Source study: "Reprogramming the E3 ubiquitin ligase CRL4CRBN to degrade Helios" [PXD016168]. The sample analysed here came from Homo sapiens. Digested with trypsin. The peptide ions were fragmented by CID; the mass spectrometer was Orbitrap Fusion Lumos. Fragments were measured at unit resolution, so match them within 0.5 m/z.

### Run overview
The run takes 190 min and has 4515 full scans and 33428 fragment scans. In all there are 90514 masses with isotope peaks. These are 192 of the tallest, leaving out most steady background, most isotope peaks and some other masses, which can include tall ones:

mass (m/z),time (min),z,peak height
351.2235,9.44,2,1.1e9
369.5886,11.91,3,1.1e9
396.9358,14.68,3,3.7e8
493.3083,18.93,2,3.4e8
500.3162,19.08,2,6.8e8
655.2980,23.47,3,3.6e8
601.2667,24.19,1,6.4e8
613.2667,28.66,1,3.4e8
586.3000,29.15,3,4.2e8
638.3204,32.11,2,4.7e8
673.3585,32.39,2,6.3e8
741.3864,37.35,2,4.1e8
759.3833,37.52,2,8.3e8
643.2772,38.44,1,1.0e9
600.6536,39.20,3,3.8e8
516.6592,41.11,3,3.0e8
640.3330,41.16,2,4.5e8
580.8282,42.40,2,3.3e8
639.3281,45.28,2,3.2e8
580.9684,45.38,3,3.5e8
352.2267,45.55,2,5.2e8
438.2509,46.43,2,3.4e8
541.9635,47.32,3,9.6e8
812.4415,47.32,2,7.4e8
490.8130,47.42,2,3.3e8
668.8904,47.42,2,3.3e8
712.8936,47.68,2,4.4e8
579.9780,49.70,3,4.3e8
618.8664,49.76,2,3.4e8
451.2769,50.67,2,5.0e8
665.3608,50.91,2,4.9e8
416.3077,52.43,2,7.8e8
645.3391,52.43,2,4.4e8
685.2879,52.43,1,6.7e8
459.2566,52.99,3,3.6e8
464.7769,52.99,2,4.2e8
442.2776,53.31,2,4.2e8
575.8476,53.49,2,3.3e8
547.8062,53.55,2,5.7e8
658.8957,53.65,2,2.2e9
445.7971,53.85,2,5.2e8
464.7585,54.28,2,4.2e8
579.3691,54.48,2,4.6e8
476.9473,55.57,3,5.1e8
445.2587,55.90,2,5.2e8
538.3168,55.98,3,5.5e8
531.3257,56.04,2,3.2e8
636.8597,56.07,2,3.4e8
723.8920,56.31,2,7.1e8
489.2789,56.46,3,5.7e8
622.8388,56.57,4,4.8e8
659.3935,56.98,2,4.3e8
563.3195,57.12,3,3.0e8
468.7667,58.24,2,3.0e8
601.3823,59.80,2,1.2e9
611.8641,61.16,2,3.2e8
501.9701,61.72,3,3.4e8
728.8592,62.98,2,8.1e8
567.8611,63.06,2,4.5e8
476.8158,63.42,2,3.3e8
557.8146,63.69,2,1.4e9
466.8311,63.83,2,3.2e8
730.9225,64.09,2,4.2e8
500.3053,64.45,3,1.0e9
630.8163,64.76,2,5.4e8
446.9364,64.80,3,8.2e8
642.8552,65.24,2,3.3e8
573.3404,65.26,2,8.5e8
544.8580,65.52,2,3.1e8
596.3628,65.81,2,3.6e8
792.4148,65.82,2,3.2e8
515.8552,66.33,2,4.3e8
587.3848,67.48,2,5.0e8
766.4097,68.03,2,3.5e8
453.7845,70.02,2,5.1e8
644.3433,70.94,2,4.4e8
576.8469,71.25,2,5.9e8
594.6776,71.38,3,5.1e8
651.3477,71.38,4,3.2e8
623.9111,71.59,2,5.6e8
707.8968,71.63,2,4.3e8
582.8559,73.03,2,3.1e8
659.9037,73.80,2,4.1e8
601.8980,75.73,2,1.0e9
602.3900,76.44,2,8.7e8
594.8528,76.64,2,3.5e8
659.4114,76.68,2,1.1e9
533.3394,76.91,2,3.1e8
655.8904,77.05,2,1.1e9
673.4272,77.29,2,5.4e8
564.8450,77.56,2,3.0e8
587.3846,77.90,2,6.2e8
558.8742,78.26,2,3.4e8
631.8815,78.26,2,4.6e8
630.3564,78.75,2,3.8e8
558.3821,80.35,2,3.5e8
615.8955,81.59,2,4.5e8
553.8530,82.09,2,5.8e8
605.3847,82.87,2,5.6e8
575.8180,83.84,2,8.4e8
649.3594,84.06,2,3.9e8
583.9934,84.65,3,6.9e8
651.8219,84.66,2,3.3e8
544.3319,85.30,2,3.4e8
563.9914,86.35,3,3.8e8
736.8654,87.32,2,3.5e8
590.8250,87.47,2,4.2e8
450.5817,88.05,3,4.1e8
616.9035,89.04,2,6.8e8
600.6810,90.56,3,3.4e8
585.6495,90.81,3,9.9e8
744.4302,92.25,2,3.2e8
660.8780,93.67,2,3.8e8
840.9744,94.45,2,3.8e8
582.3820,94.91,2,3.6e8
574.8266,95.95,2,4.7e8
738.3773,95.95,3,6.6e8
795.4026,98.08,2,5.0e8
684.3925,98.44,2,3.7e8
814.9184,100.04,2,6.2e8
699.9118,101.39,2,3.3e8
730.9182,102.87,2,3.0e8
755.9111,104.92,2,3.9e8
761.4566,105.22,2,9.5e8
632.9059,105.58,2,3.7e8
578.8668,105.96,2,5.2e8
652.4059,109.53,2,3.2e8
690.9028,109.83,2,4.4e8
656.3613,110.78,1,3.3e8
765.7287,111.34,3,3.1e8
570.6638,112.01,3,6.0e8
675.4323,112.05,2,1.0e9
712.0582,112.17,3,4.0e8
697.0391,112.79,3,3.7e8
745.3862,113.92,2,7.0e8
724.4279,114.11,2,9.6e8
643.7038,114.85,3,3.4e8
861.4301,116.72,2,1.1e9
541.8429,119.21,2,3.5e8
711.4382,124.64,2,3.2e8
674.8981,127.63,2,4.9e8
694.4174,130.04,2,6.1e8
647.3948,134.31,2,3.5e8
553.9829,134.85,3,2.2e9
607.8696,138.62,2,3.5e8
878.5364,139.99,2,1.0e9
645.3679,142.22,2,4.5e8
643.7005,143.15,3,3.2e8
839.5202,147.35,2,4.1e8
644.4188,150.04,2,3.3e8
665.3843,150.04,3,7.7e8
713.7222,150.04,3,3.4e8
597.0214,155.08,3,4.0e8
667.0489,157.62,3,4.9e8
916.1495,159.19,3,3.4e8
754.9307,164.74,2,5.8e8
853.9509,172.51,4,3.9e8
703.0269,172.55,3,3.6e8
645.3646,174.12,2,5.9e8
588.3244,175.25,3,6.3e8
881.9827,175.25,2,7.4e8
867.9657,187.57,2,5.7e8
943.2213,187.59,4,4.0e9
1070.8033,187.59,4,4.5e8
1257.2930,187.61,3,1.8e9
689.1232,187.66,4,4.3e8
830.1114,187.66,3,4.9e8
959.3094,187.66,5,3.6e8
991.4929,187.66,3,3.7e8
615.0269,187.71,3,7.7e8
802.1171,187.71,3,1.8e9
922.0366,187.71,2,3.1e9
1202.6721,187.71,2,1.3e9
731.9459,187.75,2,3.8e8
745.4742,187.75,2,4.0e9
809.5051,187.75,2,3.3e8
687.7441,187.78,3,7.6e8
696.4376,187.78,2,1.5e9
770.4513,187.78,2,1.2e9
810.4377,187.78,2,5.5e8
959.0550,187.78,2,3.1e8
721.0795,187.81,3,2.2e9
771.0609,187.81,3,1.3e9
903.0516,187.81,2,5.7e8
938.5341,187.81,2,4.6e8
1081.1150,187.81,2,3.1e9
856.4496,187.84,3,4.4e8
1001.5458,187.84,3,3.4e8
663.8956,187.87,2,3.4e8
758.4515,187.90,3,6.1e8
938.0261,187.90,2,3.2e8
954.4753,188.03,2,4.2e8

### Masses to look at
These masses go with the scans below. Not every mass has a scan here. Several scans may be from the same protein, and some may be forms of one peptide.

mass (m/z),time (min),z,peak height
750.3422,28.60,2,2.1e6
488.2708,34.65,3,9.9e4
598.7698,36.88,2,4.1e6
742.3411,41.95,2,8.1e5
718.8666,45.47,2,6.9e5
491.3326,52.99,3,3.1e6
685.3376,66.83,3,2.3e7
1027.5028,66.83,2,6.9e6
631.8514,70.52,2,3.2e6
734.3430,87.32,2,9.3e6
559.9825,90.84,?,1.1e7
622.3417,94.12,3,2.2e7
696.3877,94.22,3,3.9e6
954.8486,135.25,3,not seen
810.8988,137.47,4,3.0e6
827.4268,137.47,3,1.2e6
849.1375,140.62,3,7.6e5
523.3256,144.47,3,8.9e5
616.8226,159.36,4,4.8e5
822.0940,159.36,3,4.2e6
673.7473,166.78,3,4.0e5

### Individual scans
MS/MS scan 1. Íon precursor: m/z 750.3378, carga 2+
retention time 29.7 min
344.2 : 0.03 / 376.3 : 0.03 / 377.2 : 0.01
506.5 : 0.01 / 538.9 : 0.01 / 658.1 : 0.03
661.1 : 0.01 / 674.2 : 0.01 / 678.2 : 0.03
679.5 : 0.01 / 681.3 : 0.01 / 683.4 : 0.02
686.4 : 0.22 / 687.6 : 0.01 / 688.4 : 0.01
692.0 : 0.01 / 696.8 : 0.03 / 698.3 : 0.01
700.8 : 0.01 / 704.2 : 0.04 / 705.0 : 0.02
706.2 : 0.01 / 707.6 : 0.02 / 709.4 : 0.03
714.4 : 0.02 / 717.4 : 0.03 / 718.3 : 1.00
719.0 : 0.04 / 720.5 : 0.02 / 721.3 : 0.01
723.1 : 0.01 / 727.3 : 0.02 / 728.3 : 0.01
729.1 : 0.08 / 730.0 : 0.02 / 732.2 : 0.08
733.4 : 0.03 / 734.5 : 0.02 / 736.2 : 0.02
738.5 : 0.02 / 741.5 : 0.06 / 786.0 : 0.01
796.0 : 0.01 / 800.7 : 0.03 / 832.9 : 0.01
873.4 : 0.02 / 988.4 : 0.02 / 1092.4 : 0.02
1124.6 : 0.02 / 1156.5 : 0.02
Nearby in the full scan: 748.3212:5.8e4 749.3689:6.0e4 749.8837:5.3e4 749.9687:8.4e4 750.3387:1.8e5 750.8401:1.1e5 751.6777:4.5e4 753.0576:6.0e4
Peak labels: 741.5 prec-18^2+ | 344.2 b1
Possible identities:
#1 [+229.1629]-NPAMM[+15.9949]QEM[+15.9949]MR (confidence 0.15)
#2 [+229.1629]-NPAM[+15.9949]MQEM[+15.9949]MR (confidence 0.10)
#3 [+229.1629]-NPAMMQEM[+15.9949]M[+15.9949]R (confidence 0.10)
#4 [+229.1629]-NPAM[+15.9949]M[+15.9949]QEMMR (confidence 0.10)
#5 anything else (confidence 0.55)

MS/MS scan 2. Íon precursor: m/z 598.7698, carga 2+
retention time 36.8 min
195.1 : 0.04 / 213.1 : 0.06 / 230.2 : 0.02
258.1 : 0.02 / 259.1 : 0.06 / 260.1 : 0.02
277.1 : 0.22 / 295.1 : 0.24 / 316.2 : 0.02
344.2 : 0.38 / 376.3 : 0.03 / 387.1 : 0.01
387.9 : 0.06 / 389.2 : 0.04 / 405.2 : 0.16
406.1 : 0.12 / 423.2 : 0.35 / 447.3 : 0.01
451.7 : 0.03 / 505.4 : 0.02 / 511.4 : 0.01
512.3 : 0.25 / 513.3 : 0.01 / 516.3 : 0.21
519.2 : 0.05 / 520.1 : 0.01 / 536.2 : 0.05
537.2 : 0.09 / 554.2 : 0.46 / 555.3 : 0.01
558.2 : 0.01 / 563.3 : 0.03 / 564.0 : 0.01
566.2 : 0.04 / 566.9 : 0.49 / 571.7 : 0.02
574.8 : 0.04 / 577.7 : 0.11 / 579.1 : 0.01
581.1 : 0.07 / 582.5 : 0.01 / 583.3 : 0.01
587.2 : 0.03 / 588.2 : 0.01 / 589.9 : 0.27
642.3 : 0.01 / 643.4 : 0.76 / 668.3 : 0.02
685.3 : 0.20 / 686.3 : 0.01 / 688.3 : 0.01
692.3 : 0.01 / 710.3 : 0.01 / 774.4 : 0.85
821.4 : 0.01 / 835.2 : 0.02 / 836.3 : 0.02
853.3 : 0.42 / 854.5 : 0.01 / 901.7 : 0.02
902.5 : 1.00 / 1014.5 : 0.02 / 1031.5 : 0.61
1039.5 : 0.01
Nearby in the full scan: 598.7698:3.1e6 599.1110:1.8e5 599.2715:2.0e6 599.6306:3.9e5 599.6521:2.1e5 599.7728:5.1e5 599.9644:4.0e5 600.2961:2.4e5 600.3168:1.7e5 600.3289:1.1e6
Peak labels: 902.5 b6 | 774.4 b5 | 643.4 b4 | 1031.5 b7 | 554.2 y4 | 853.3 y7 | 344.2 b1 | 423.2 y3 | 589.9 prec-18^2+ | 512.3 b3 | 295.1 y2 | 277.1 y2-18 | 685.3 y5 | 405.2 y3-18 | 537.2 y4-17 | 536.2 y4-18 | 668.3 y5-17 | 835.2 y7-18 | 316.2 a1 | 854.5 y7 13C | 555.3 y4 13C | 513.3 b3 13C | 686.3 y5 13C
Possible identities:
#1 [+229.1629]-NPAMMQEM[+15.9949] (confidence 0.99)

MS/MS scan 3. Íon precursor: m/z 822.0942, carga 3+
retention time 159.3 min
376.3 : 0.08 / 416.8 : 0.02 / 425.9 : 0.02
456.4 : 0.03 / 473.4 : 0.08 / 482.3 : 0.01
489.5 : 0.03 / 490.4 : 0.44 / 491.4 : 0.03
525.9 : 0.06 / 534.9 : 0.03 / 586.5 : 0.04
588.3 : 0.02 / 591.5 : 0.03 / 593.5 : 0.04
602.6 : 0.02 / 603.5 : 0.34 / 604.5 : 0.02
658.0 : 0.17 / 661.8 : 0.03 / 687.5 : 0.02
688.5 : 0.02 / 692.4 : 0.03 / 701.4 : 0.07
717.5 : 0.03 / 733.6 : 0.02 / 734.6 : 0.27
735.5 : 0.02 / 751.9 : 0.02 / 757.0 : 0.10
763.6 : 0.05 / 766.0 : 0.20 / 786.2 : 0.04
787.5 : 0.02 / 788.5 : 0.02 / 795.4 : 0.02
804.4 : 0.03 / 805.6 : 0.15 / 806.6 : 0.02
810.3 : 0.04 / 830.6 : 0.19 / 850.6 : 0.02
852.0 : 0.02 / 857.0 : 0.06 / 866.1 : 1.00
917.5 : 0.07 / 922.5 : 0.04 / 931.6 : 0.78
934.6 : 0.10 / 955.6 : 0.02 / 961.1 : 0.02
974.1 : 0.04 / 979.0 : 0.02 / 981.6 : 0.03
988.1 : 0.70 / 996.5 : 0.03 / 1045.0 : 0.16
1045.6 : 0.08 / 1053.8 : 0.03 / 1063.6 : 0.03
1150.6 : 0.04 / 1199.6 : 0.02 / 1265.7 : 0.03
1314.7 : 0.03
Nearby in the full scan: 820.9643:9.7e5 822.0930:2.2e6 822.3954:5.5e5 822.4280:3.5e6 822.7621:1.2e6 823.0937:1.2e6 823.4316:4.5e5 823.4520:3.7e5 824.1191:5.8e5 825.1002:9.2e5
Peak labels: 866.1 b14^2+ | 931.6 b15^2+ | 988.1 b16^2+ | 490.4 y2 | 603.5 y3 | 734.6 y4 | 766.0 b12^2+ | 830.6 b13^2+ | 658.0 b10^2+ | 1045.0 b17^2+ | 805.6 y5 | 934.6 y6 | 757.0 b12-18^2+ | 376.3 y1 | 473.4 y2-17 | 701.4 b11^2+ | 917.5 y6-17 | 857.0 b14-18^2+ | 763.6 b5 | 593.5 b3 | 1150.6 y8 | 586.5 y3-17 | 922.5 b15-18^2+ | 534.9 b8^2+ | 1265.7 y9 | 1063.6 y7 | 981.6 b7 | 717.5 y4-17 | 456.4 b2 | 1314.7 b10 | 788.5 y5-17 | 425.9 b6^2+ | 604.5 y3 13C | 850.6 b6 | 806.6 y5 13C
Possible identities:
#1 [+229.1629]-LIHGLSMSMDSEEAMINK[+229.1629] (confidence 0.99)

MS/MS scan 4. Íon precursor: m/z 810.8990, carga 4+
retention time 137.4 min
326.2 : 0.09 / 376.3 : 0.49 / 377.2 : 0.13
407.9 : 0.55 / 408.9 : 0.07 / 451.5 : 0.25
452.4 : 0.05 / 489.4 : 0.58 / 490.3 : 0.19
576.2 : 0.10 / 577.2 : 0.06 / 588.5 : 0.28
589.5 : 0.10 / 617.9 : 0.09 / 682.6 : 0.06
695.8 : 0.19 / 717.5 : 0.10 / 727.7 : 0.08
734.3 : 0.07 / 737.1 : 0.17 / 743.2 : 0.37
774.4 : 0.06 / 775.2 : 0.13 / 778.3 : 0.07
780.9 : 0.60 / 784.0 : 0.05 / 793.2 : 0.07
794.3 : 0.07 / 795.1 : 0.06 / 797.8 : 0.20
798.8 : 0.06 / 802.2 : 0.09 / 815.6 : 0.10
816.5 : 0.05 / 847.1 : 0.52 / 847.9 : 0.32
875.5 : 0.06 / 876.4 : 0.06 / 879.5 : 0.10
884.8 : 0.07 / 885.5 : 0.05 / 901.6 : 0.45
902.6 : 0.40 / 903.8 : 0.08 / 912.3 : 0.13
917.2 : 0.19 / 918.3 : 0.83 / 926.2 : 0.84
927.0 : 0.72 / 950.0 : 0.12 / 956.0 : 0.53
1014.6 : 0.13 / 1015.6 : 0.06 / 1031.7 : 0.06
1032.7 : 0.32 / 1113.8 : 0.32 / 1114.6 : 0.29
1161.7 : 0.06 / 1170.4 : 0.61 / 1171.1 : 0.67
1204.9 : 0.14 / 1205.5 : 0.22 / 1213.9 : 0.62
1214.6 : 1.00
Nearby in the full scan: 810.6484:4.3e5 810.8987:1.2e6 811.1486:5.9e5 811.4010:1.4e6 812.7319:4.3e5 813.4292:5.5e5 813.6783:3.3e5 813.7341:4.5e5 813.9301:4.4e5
Peak labels: 926.2 b15^2+ | 1213.9 b20^2+ | 1170.4 b19^2+ | 489.4 y2 | 407.9 y5^2+ | 847.1 b13^2+ | 376.3 y1 | 901.6 y6 | 1113.8 b18^2+ | 588.5 y3 | 451.5 y6^2+ | 490.3 y2 13C | 917.2 b15-18^2+ or y23^3+ | 1014.6 y7 | 717.5 y4 | 589.5 y3 13C | 1015.6 y7 13C | 774.4 y12^2+ | 875.5 b14^2+
Possible identities:
#1 [+229.1629]-M[+15.9949]DETGMVHC[+57.0215]DTAVGTPDYISPEVLK[+229.1629] isolated at M+1 (confidence 0.55)
#2 [+229.1629]-MDETGM[+15.9949]VHC[+57.0215]DTAVGTPDYISPEVLK[+229.1629] isolated at M+1 (confidence 0.45)

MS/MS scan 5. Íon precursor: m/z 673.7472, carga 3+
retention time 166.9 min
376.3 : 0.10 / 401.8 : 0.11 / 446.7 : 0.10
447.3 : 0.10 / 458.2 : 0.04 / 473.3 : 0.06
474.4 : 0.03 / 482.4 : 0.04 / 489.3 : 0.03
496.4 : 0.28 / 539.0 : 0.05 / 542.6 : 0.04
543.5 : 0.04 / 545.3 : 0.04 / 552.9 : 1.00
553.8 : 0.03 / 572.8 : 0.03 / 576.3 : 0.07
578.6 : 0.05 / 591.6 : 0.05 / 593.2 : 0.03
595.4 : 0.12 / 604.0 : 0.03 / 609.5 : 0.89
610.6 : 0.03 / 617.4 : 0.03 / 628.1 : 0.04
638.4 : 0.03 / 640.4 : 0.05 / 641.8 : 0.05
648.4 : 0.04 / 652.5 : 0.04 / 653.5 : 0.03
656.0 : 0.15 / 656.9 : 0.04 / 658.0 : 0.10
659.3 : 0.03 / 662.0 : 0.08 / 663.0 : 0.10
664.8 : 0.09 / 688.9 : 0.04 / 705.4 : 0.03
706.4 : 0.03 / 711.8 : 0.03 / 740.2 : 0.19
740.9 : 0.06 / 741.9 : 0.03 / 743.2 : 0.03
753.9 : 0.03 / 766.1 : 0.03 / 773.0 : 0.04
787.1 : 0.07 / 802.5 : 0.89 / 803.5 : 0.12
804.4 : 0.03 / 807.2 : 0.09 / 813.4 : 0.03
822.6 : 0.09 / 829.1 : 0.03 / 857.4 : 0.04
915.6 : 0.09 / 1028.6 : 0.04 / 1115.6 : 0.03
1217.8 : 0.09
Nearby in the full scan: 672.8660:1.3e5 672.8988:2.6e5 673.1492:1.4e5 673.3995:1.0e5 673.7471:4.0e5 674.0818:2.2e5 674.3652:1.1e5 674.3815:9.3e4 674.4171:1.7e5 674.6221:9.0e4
Peak labels: 552.9 b8^2+ | 609.5 b9^2+ | 802.5 y5 | 496.4 b7^2+ | 401.8 y5^2+ | 658.0 b10^2+ | 376.3 y1 | 447.3 y2 | 446.7 b6^2+ | 1217.8 b9 | 915.6 y6 | 822.6 b13^2+ | 576.3 y3 | 787.1 b12^2+ | 640.4 b4 | 458.2 y6^2+ | 1028.6 y7 | 705.4 y4
Possible identities:
#1 [+229.1629]-AILIHDVLLPEEAK[+229.1629] (confidence 0.99)

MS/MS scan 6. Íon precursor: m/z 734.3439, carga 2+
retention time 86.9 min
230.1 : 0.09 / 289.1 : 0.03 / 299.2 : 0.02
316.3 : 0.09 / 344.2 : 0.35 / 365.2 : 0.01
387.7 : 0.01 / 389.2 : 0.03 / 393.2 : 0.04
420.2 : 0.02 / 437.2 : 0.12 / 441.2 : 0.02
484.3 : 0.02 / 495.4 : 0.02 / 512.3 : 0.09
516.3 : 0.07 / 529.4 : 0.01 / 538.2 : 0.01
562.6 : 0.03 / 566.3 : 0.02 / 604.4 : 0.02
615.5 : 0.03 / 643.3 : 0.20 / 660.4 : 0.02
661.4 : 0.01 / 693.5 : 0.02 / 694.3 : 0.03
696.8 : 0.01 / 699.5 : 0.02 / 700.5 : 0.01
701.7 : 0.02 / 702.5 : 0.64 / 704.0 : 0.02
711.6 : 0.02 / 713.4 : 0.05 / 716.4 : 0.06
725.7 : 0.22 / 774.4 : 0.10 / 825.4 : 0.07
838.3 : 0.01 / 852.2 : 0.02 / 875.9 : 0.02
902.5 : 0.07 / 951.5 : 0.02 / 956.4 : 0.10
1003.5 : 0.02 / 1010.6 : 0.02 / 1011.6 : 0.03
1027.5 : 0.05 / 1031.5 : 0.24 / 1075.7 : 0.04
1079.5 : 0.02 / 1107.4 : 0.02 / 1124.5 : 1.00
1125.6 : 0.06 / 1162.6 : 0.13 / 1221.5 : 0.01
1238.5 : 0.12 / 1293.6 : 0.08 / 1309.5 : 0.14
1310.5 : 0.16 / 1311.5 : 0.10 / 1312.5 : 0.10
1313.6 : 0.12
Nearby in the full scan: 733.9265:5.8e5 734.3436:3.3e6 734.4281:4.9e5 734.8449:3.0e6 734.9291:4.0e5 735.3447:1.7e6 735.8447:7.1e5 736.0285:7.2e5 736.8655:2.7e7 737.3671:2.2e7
Compared with scan 2, the neutral mass is about 271.15 Da heavier. The peaks in common include that scan's b1, b3, b4, b5, b6 and b7. Moved by the same mass: scan 2's y2 to 566.3 (y4 here), y3 to 694.3 (y5 here), y4 to 825.4 (y6 here), y5 to 956.4 (y7 here), y7 to 1124.5 (y9 here).
Peak labels: 1124.5 y9 | 344.2 b1 | 1031.5 b7 | 725.7 prec-18^2+ | 643.3 b4 | 1162.6 b8 | 437.2 y3 | 956.4 y7 | 774.4 b5 | 316.3 a1 | 512.3 b3 | 1293.6 b9 | 825.4 y6 | 902.5 b6 | 1125.6 y9 13C | 1027.5 y8 | 694.3 y5 | 289.1 y2-17 | 615.5 a4 | 566.3 y4 | 420.2 y3-17 | 495.4 b3-17 | 441.2 b2 | 484.3 a3
Possible identities:
#1 [+229.1629]-NPAMMQEMMR (confidence 0.99)

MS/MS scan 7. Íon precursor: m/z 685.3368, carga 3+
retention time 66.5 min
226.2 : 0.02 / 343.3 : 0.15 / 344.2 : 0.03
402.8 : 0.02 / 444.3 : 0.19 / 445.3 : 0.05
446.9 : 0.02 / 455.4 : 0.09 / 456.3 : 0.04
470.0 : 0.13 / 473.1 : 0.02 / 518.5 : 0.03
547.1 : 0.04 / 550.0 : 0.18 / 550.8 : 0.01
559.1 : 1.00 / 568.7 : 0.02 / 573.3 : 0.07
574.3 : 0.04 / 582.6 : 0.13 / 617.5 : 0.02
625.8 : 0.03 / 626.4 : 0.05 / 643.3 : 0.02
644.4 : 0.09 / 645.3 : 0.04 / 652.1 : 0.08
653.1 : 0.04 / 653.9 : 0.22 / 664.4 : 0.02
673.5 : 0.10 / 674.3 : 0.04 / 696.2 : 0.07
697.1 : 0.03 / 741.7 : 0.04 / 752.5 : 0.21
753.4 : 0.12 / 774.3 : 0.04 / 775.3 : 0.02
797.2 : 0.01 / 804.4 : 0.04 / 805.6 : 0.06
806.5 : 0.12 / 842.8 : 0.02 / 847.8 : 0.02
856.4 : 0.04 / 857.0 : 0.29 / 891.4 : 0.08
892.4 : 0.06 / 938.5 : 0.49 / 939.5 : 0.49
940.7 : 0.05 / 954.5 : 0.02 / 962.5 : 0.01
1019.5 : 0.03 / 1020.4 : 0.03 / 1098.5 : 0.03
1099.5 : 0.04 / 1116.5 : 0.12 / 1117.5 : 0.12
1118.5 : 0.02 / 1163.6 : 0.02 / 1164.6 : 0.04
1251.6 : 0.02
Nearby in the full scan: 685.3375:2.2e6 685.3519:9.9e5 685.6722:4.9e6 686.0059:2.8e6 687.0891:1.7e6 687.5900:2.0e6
Peak labels: 559.1 y11^2+ | 938.5 b6 | 752.5 b5 | 444.3 y4 | 550.0 y11-18^2+ | 343.3 y3 | 582.6 b9^2+ | 470.0 b6^2+ | 753.4 b5 13C | 1116.5 y11 | 644.4 y6 | 455.4 b2 | 891.4 y8 | 652.1 y12^2+ | 573.3 y5 | 445.3 y4 13C | 804.4 y7 | 645.3 y6 13C | 1099.5 y11-17 | 456.3 b2 13C | 574.3 y5 13C | 1019.5 y10 | 1098.5 y11-18 | 625.8 b10^2+ | 664.4 b4-17 | 1163.6 b9 | 962.5 y9
Possible identities:
#1 [+229.1629]-PQPEAWPGASC[+57.0215]AETPAR (confidence 0.99)

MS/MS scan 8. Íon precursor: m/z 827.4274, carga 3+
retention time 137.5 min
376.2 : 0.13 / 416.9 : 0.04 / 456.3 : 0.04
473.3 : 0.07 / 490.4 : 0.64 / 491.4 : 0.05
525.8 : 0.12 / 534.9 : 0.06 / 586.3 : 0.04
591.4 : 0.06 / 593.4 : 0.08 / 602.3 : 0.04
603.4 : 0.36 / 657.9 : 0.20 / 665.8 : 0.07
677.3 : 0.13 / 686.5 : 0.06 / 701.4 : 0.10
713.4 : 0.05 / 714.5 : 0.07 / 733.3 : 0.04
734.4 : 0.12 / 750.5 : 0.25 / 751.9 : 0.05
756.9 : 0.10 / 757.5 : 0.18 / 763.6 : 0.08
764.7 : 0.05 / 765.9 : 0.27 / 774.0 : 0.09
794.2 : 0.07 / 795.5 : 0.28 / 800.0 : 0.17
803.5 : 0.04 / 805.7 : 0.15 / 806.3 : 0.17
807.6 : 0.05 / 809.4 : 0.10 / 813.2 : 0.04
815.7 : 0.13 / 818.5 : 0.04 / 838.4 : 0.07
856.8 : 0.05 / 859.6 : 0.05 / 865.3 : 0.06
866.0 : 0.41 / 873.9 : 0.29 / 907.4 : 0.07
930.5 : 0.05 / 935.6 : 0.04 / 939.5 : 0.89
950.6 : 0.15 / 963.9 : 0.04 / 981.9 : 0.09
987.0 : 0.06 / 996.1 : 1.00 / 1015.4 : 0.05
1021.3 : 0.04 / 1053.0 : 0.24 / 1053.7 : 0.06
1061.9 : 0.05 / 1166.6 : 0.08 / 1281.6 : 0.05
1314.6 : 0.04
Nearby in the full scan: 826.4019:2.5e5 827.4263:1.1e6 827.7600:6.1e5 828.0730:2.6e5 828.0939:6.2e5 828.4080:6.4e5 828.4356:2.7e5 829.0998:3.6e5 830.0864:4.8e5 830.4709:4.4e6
Compared with scan 3, the neutral mass is about 16.00 Da heavier. The peaks in common include that scan's b8^2+, b10, b10^2+, b11^2+, b12^2+, b14^2+, y2 and y3. Shifted by that mass, divided by the ion's charge: scan 3's b15^2+ to 939.5, b16^2+ to 996.1, b17^2+ to 1053.0, y4 to 750.5, y6 to 950.6.
Peak labels: 996.1 b16^2+ | 939.5 b15^2+ | 490.4 y2 | 866.0 b14^2+ | 603.4 y3 | 765.9 b12^2+ | 750.5 y4 | 1053.0 b17^2+ | 657.9 b10^2+ | 950.6 y6 | 376.2 y1 or y4^2+ | 701.4 b11^2+ | 756.9 b12-18^2+ | 763.6 b5 | 1166.6 y8 | 593.4 b3 | 473.3 y2-17 | 987.0 b16-18^2+ | 591.4 b9-18^2+ | 534.9 b8^2+ | 764.7 b5 13C | 1281.6 y9 | 859.6 y13^2+ | 803.5 y5-18 | 1314.6 b10 | 456.3 b2
Possible identities:
#1 [+229.1629]-LIHGLSMSMDSEEAM[+15.9949]INK[+229.1629] (confidence 0.95)

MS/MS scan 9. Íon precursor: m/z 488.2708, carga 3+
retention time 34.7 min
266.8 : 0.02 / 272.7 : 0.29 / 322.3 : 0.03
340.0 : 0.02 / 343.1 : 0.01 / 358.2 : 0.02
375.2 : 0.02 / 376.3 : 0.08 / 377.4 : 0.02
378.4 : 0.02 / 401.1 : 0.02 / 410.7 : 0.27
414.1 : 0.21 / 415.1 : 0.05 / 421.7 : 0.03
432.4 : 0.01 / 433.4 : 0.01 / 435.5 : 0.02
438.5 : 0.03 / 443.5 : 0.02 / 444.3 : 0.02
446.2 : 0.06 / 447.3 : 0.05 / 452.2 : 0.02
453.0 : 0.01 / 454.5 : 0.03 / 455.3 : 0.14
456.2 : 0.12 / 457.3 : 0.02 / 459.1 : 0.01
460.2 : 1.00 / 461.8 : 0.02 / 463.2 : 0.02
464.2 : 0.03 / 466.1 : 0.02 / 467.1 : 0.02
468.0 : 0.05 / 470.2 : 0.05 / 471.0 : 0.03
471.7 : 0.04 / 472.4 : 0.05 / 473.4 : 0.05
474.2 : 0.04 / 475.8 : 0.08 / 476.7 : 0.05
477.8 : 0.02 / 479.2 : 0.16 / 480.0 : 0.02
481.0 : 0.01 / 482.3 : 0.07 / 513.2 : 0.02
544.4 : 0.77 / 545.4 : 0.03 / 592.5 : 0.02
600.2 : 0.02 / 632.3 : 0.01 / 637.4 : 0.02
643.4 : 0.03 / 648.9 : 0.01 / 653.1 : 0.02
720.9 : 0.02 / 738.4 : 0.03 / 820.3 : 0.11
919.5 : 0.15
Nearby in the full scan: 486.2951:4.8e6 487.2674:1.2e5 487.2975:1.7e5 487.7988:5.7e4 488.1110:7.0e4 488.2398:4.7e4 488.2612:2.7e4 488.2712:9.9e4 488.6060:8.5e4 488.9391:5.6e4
Peak labels: 460.2 b2 or b7^2+ | 544.4 y3 | 272.7 y3^2+ | 410.7 b6^2+ | 919.5 b7 | 820.3 b6 | 376.3 y1 | 322.3 y4^2+ | 643.4 y4 | 545.4 y3 13C | 375.2 b5^2+ | 377.4 y1 13C
Possible identities:
#1 [+229.1629]-DDAM[+15.9949]AAVPAK[+229.1629] (confidence 0.99)

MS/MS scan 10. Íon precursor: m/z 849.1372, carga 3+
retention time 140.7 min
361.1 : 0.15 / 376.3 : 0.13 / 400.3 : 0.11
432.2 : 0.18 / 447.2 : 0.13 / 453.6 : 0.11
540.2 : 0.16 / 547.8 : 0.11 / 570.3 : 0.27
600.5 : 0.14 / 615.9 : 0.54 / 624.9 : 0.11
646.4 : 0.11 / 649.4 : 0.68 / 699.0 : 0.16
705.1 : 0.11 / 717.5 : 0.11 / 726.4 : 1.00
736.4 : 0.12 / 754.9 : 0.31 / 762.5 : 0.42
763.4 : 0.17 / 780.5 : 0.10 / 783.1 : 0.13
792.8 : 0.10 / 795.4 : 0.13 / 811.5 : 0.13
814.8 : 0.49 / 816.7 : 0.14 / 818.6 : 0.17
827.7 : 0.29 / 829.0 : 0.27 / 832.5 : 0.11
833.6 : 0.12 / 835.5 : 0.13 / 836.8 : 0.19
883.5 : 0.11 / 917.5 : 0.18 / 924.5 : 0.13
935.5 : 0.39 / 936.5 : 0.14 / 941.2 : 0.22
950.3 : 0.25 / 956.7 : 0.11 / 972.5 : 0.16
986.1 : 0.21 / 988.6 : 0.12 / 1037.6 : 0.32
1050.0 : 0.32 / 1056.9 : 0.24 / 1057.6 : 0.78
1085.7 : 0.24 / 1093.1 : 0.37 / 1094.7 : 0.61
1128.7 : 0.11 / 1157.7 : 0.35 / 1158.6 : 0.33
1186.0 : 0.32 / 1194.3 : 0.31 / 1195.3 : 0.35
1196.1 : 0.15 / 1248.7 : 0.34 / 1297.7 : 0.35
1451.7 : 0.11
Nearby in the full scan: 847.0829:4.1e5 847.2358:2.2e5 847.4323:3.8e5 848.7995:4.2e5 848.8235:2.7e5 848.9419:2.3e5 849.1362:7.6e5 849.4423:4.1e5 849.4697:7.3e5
Peak labels: 726.4 y15^2+ | 649.4 y13^2+ | 1094.7 b10 | 615.9 b12-18^2+ | 1297.7 y13 | 1248.7 b12 | 1186.0 b24^2+ | 1037.6 b9 | 754.9 y16^2+ | 570.3 y6 | 924.5 b8 | 835.5 b7-18 | 811.5 y17^2+ | 988.6 b19^2+ or y10-18 | 624.9 b12^2+ | 883.5 b17^2+ | 1128.7 b23-18^2+ | 1451.7 y15 | 717.5 y15-18^2+ | 400.3 b2 | 780.5 y8
Possible identities:
#1 [+229.1629]-GLPPTASALGPGPPPPEPLPGSGPR (confidence 0.90)

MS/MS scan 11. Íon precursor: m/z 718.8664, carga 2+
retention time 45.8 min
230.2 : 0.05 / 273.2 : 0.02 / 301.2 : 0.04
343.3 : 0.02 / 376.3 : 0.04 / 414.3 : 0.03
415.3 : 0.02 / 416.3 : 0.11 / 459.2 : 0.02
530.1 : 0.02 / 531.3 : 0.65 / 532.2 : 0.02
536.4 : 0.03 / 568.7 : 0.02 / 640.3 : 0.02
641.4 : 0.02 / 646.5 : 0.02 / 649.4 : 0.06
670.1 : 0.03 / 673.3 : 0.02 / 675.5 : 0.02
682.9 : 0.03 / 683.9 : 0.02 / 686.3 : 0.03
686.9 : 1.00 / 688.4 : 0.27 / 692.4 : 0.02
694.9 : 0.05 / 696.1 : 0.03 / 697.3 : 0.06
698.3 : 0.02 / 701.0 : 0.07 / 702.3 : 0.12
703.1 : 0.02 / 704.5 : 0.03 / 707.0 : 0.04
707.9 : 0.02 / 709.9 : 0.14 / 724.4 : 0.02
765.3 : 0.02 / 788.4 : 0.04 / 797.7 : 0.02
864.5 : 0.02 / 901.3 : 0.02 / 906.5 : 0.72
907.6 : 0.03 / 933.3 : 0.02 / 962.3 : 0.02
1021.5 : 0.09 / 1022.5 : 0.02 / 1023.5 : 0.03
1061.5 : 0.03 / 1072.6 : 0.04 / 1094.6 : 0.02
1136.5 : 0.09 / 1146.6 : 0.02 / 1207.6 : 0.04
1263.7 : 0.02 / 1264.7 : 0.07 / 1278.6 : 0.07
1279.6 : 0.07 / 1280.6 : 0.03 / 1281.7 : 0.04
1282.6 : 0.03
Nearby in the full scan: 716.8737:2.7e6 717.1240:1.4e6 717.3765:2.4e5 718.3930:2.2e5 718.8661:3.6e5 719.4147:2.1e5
Peak labels: 906.5 y5 | 531.3 b3 | 709.9 prec-18^2+ | 416.3 b2 | 1021.5 y6 | 1136.5 y7 | 697.3 b5-18 | 376.3 y1 | 301.2 b1 | 1061.5 b7 | 536.4 y2 | 907.6 y5 13C | 698.3 b5-18 13C | 532.2 b3 13C | 1022.5 y6 13C | 273.2 a1
Possible identities:
#1 [+229.1629]-ADDPSWC[+57.0215]K[+229.1629] (confidence 0.98)

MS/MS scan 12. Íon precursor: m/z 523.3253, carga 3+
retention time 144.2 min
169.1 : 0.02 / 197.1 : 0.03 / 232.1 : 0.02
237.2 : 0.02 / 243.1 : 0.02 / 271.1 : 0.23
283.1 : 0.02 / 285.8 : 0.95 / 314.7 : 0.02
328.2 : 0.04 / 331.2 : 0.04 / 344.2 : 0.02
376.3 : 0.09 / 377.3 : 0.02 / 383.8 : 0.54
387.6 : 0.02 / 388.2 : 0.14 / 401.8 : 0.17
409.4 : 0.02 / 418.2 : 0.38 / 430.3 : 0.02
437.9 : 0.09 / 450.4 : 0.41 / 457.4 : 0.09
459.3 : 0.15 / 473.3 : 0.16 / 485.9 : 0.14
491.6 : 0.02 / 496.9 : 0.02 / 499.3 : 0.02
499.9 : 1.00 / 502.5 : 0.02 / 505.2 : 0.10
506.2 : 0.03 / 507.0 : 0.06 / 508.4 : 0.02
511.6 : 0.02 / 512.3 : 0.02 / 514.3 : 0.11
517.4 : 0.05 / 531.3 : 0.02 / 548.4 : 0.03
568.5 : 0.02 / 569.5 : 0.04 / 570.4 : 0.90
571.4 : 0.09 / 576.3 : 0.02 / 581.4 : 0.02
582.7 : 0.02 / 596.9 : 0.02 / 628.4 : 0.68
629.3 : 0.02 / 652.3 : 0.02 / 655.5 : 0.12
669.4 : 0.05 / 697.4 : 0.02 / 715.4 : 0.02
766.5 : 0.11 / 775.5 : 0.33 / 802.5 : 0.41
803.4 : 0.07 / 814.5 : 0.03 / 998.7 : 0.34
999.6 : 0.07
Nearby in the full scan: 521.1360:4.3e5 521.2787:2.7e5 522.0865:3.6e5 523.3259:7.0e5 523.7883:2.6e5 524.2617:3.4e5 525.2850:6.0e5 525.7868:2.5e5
Peak labels: 499.9 b7^2+ | 285.8 y3^2+ | 570.4 y3 | 383.8 y5^2+ | 450.4 b6^2+ | 802.5 b5 | 998.7 b7 | 401.8 b5^2+ | 473.3 y2 | 655.5 b4 | 766.5 y5 | 376.3 y1 | 571.4 y3 13C | 457.4 y6^2+ | 803.4 b5 13C | 999.6 b7 13C | 669.4 y4 | 548.4 b8^2+ | 237.2 y2^2+ | 430.3 b2 | 596.9 b9^2+ | 377.3 y1 13C
Possible identities:
#1 [+229.1629]-SIPQFPVPPK[+229.1629] (confidence 0.99)

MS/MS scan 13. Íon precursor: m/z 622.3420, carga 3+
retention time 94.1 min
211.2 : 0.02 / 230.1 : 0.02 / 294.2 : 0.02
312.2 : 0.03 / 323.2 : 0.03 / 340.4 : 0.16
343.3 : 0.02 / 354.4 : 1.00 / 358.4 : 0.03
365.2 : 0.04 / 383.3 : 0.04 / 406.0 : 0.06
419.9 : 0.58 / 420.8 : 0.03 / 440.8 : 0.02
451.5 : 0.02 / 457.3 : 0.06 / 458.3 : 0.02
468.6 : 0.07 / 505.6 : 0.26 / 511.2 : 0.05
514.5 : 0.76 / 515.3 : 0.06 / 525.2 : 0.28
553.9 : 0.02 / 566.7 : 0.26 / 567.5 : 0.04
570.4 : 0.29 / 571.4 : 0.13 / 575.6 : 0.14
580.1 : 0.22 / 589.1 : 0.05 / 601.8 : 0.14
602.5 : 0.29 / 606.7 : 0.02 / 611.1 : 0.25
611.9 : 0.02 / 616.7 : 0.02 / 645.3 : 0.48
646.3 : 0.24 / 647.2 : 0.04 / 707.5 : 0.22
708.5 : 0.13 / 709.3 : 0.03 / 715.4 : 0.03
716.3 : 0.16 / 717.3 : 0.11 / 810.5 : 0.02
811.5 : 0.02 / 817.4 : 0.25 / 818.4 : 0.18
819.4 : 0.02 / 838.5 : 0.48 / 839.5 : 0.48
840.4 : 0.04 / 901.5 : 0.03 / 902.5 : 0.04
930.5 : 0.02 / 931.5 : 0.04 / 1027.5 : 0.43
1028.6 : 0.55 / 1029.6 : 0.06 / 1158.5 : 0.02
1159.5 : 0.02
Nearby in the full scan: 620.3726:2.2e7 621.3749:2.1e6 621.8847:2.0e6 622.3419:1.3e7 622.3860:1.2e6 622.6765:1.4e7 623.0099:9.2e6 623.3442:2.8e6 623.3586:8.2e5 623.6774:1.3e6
Peak labels: 354.4 b4^2+ | 514.5 y9^2+ | 419.9 b5^2+ | 645.3 y5 | 838.5 b5 | 1027.5 y9 | 570.4 b3 | 525.2 b7^2+ | 566.7 b8-18^2+ or b8-17^2+ | 611.1 b9^2+ | 817.4 y7 | 646.3 y5 13C | 580.1 y10^2+ | 707.5 b4 | 716.3 y6 | 575.6 b8^2+ | 601.8 b9-18^2+ | 571.4 b3 13C | 457.3 b2 | 323.2 y5^2+ | 930.5 y8 | 1158.5 y10 | 458.3 b2 13C
Possible identities:
#1 [+229.1629]-QVLHMPLTAPVC[+57.0215]NR (confidence 0.99)

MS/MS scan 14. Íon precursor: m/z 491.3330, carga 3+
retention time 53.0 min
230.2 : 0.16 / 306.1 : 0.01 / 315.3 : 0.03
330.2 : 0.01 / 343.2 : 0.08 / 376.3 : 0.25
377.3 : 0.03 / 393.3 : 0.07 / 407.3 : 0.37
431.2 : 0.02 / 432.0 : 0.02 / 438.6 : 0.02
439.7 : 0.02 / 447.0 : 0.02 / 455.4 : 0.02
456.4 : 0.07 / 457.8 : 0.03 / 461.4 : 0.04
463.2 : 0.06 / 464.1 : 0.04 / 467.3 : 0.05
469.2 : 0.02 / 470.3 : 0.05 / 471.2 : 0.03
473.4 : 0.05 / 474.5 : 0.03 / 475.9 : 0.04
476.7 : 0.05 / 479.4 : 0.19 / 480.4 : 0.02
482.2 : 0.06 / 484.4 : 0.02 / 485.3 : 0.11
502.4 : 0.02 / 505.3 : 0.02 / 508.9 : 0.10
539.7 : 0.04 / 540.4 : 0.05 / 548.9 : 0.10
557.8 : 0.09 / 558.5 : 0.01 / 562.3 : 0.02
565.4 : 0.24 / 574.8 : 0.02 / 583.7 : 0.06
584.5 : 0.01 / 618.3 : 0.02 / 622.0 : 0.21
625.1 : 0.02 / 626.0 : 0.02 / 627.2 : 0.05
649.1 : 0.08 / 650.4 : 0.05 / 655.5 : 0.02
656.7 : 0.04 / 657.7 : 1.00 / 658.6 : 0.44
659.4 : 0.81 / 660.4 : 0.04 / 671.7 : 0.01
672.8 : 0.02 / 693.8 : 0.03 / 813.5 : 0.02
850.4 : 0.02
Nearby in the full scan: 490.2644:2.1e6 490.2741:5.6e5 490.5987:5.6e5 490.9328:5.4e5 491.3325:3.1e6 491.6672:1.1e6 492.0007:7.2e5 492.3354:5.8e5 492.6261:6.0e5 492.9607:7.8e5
Peak labels: 659.4 y4 | 407.3 b3^2+ | 376.3 y1 | 565.4 y6^2+ | 485.3 prec-18^3+ | 548.9 b6^2+ | 508.9 y5^2+ | 343.2 b1 | 456.4 b2 | 660.4 y4 13C | 315.3 a1 | 377.3 y1 13C | 505.3 y2
Possible identities:
#1 [+229.1629]-ILK[+229.1629]PGEK[+229.1629] (confidence 0.99)

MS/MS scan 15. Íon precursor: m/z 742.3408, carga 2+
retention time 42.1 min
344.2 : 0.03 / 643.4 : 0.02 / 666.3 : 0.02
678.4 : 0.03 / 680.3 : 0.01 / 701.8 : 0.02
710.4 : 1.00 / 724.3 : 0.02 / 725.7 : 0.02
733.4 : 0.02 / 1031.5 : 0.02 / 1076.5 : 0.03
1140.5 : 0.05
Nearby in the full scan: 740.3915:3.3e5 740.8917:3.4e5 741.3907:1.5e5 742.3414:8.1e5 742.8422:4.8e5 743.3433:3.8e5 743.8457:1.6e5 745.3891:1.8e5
Peak labels: 710.4 y5 | 1140.5 y9 | 344.2 b1 | 733.4 prec-18^2+ | 1031.5 b7 | 643.4 b4
Possible identities:
#1 [+229.1629]-NPAMMQEM[+15.9949]MR (confidence 0.45)
#2 [+229.1629]-NPAMMQEMM[+15.9949]R (confidence 0.40)
#3 anything else (confidence 0.15)

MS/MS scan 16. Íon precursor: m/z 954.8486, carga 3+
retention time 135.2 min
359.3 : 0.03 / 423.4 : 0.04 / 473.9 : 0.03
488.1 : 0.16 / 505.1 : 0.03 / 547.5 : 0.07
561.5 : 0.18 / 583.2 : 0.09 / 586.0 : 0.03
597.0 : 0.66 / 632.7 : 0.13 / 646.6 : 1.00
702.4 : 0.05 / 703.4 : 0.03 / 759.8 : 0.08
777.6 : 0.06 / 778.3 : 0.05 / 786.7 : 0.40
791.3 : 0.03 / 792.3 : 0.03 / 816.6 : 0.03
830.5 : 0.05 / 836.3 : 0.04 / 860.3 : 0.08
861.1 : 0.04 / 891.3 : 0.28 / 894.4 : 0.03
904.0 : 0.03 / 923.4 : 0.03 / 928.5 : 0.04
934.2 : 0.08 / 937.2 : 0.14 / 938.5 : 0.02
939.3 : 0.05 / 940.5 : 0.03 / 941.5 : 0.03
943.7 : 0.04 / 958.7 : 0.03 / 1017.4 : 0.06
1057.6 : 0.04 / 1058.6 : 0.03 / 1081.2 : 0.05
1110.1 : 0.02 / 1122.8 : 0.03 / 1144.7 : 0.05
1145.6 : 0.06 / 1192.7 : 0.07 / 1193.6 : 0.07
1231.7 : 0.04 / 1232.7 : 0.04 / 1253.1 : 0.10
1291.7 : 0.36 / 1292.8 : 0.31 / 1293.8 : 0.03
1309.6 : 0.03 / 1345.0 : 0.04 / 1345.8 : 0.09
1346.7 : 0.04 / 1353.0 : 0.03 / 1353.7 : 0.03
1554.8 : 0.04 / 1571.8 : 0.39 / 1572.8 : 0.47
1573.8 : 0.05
Peak labels: 646.6 b7^2+ | 597.0 b6^2+ | 1572.8 y14 13C | 786.7 y14^2+ | 1571.8 y14 | 1291.7 b7 | 1292.8 b7 13C | 561.5 b5^2+ | 488.1 b4^2+ or y4 | 1253.1 y20^2+ or b18^2+ | 1345.8 y12 | 1192.7 b6 | 1144.7 y10 | 1081.2 b15^2+ | 702.4 y6 | 830.5 y7 | 1346.7 y12 13C | 1057.6 y9 | 423.4 b3^2+ | 1231.7 y11 | 816.6 b10^2+ | 941.5 y8-17 | 1058.6 y9 13C | 958.7 y8
Possible identities:
#1 [+229.1629]-EK[+229.1629]EEFAVPENSSVQQTLELAR (confidence 0.99)

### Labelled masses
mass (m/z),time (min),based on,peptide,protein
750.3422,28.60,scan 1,[+229.1629]-NPAMM[+15.9949]QEM[+15.9949]MR (only a guess),"UBQLN1 (or a close relative), if the peptide is right"
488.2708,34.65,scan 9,[+229.1629]-DDAM[+15.9949]AAVPAK[+229.1629],DIAPH1
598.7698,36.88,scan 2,[+229.1629]-NPAMMQEM[+15.9949],UBQLN1 (or a close relative)
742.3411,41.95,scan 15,[+229.1629]-NPAMMQEM[+15.9949]MR (site uncertain),UBQLN1 (or a close relative)
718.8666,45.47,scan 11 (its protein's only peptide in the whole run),[+229.1629]-ADDPSWC[+57.0215]K[+229.1629],SOX4 (rests on one peptide)
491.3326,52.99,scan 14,[+229.1629]-ILK[+229.1629]PGEK[+229.1629],TMEM131 (or a close relative)
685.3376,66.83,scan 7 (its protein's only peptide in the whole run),[+229.1629]-PQPEAWPGASC[+57.0215]AETPAR,OTULIN (rests on one peptide)
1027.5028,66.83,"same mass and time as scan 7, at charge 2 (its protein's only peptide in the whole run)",[+229.1629]-PQPEAWPGASC[+57.0215]AETPAR,OTULIN (rests on one peptide)
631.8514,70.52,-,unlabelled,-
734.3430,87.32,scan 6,[+229.1629]-NPAMMQEMMR,UBQLN1 (or a close relative)
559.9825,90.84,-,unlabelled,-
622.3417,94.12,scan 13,[+229.1629]-QVLHMPLTAPVC[+57.0215]NR,NPAT
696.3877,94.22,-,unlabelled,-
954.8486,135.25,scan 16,[+229.1629]-EK[+229.1629]EEFAVPENSSVQQTLELAR,a variant or close relative of UBQLN1
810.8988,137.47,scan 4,[+229.1629]-M[+15.9949]DETGMVHC[+57.0215]DTAVGTPDYISPEVLK[+229.1629] isolated at M+1 (site uncertain),ROCK2
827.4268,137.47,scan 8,[+229.1629]-LIHGLSMSMDSEEAM[+15.9949]INK[+229.1629],CUL2
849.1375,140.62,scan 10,[+229.1629]-GLPPTASALGPGPPPPEPLPGSGPR,VPS72
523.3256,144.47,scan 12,[+229.1629]-SIPQFPVPPK[+229.1629],NPAT
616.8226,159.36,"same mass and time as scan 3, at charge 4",[+229.1629]-LIHGLSMSMDSEEAMINK[+229.1629],CUL2
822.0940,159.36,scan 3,[+229.1629]-LIHGLSMSMDSEEAMINK[+229.1629],CUL2
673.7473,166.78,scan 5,[+229.1629]-AILIHDVLLPEEAK[+229.1629],TMEM131

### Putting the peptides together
- Scans 2, 6, 15 and 16: 3 peptides of Ubiquilin-1 (UBQLN1, Q9UMX0) or of its close relatives. Scan 1 may belong here too.
- Scans 5 and 14: 2 peptides of Transmembrane protein 131 (TMEM131, Q92545). These scans cover residues 465-478 and 929-935 of its 1883 residues. 1 of the peptides could also come from a close relative.
- Scans 12 and 13: 2 peptides of Protein NPAT (NPAT, Q14207). These scans cover residues 967-990 of its 1427 residues.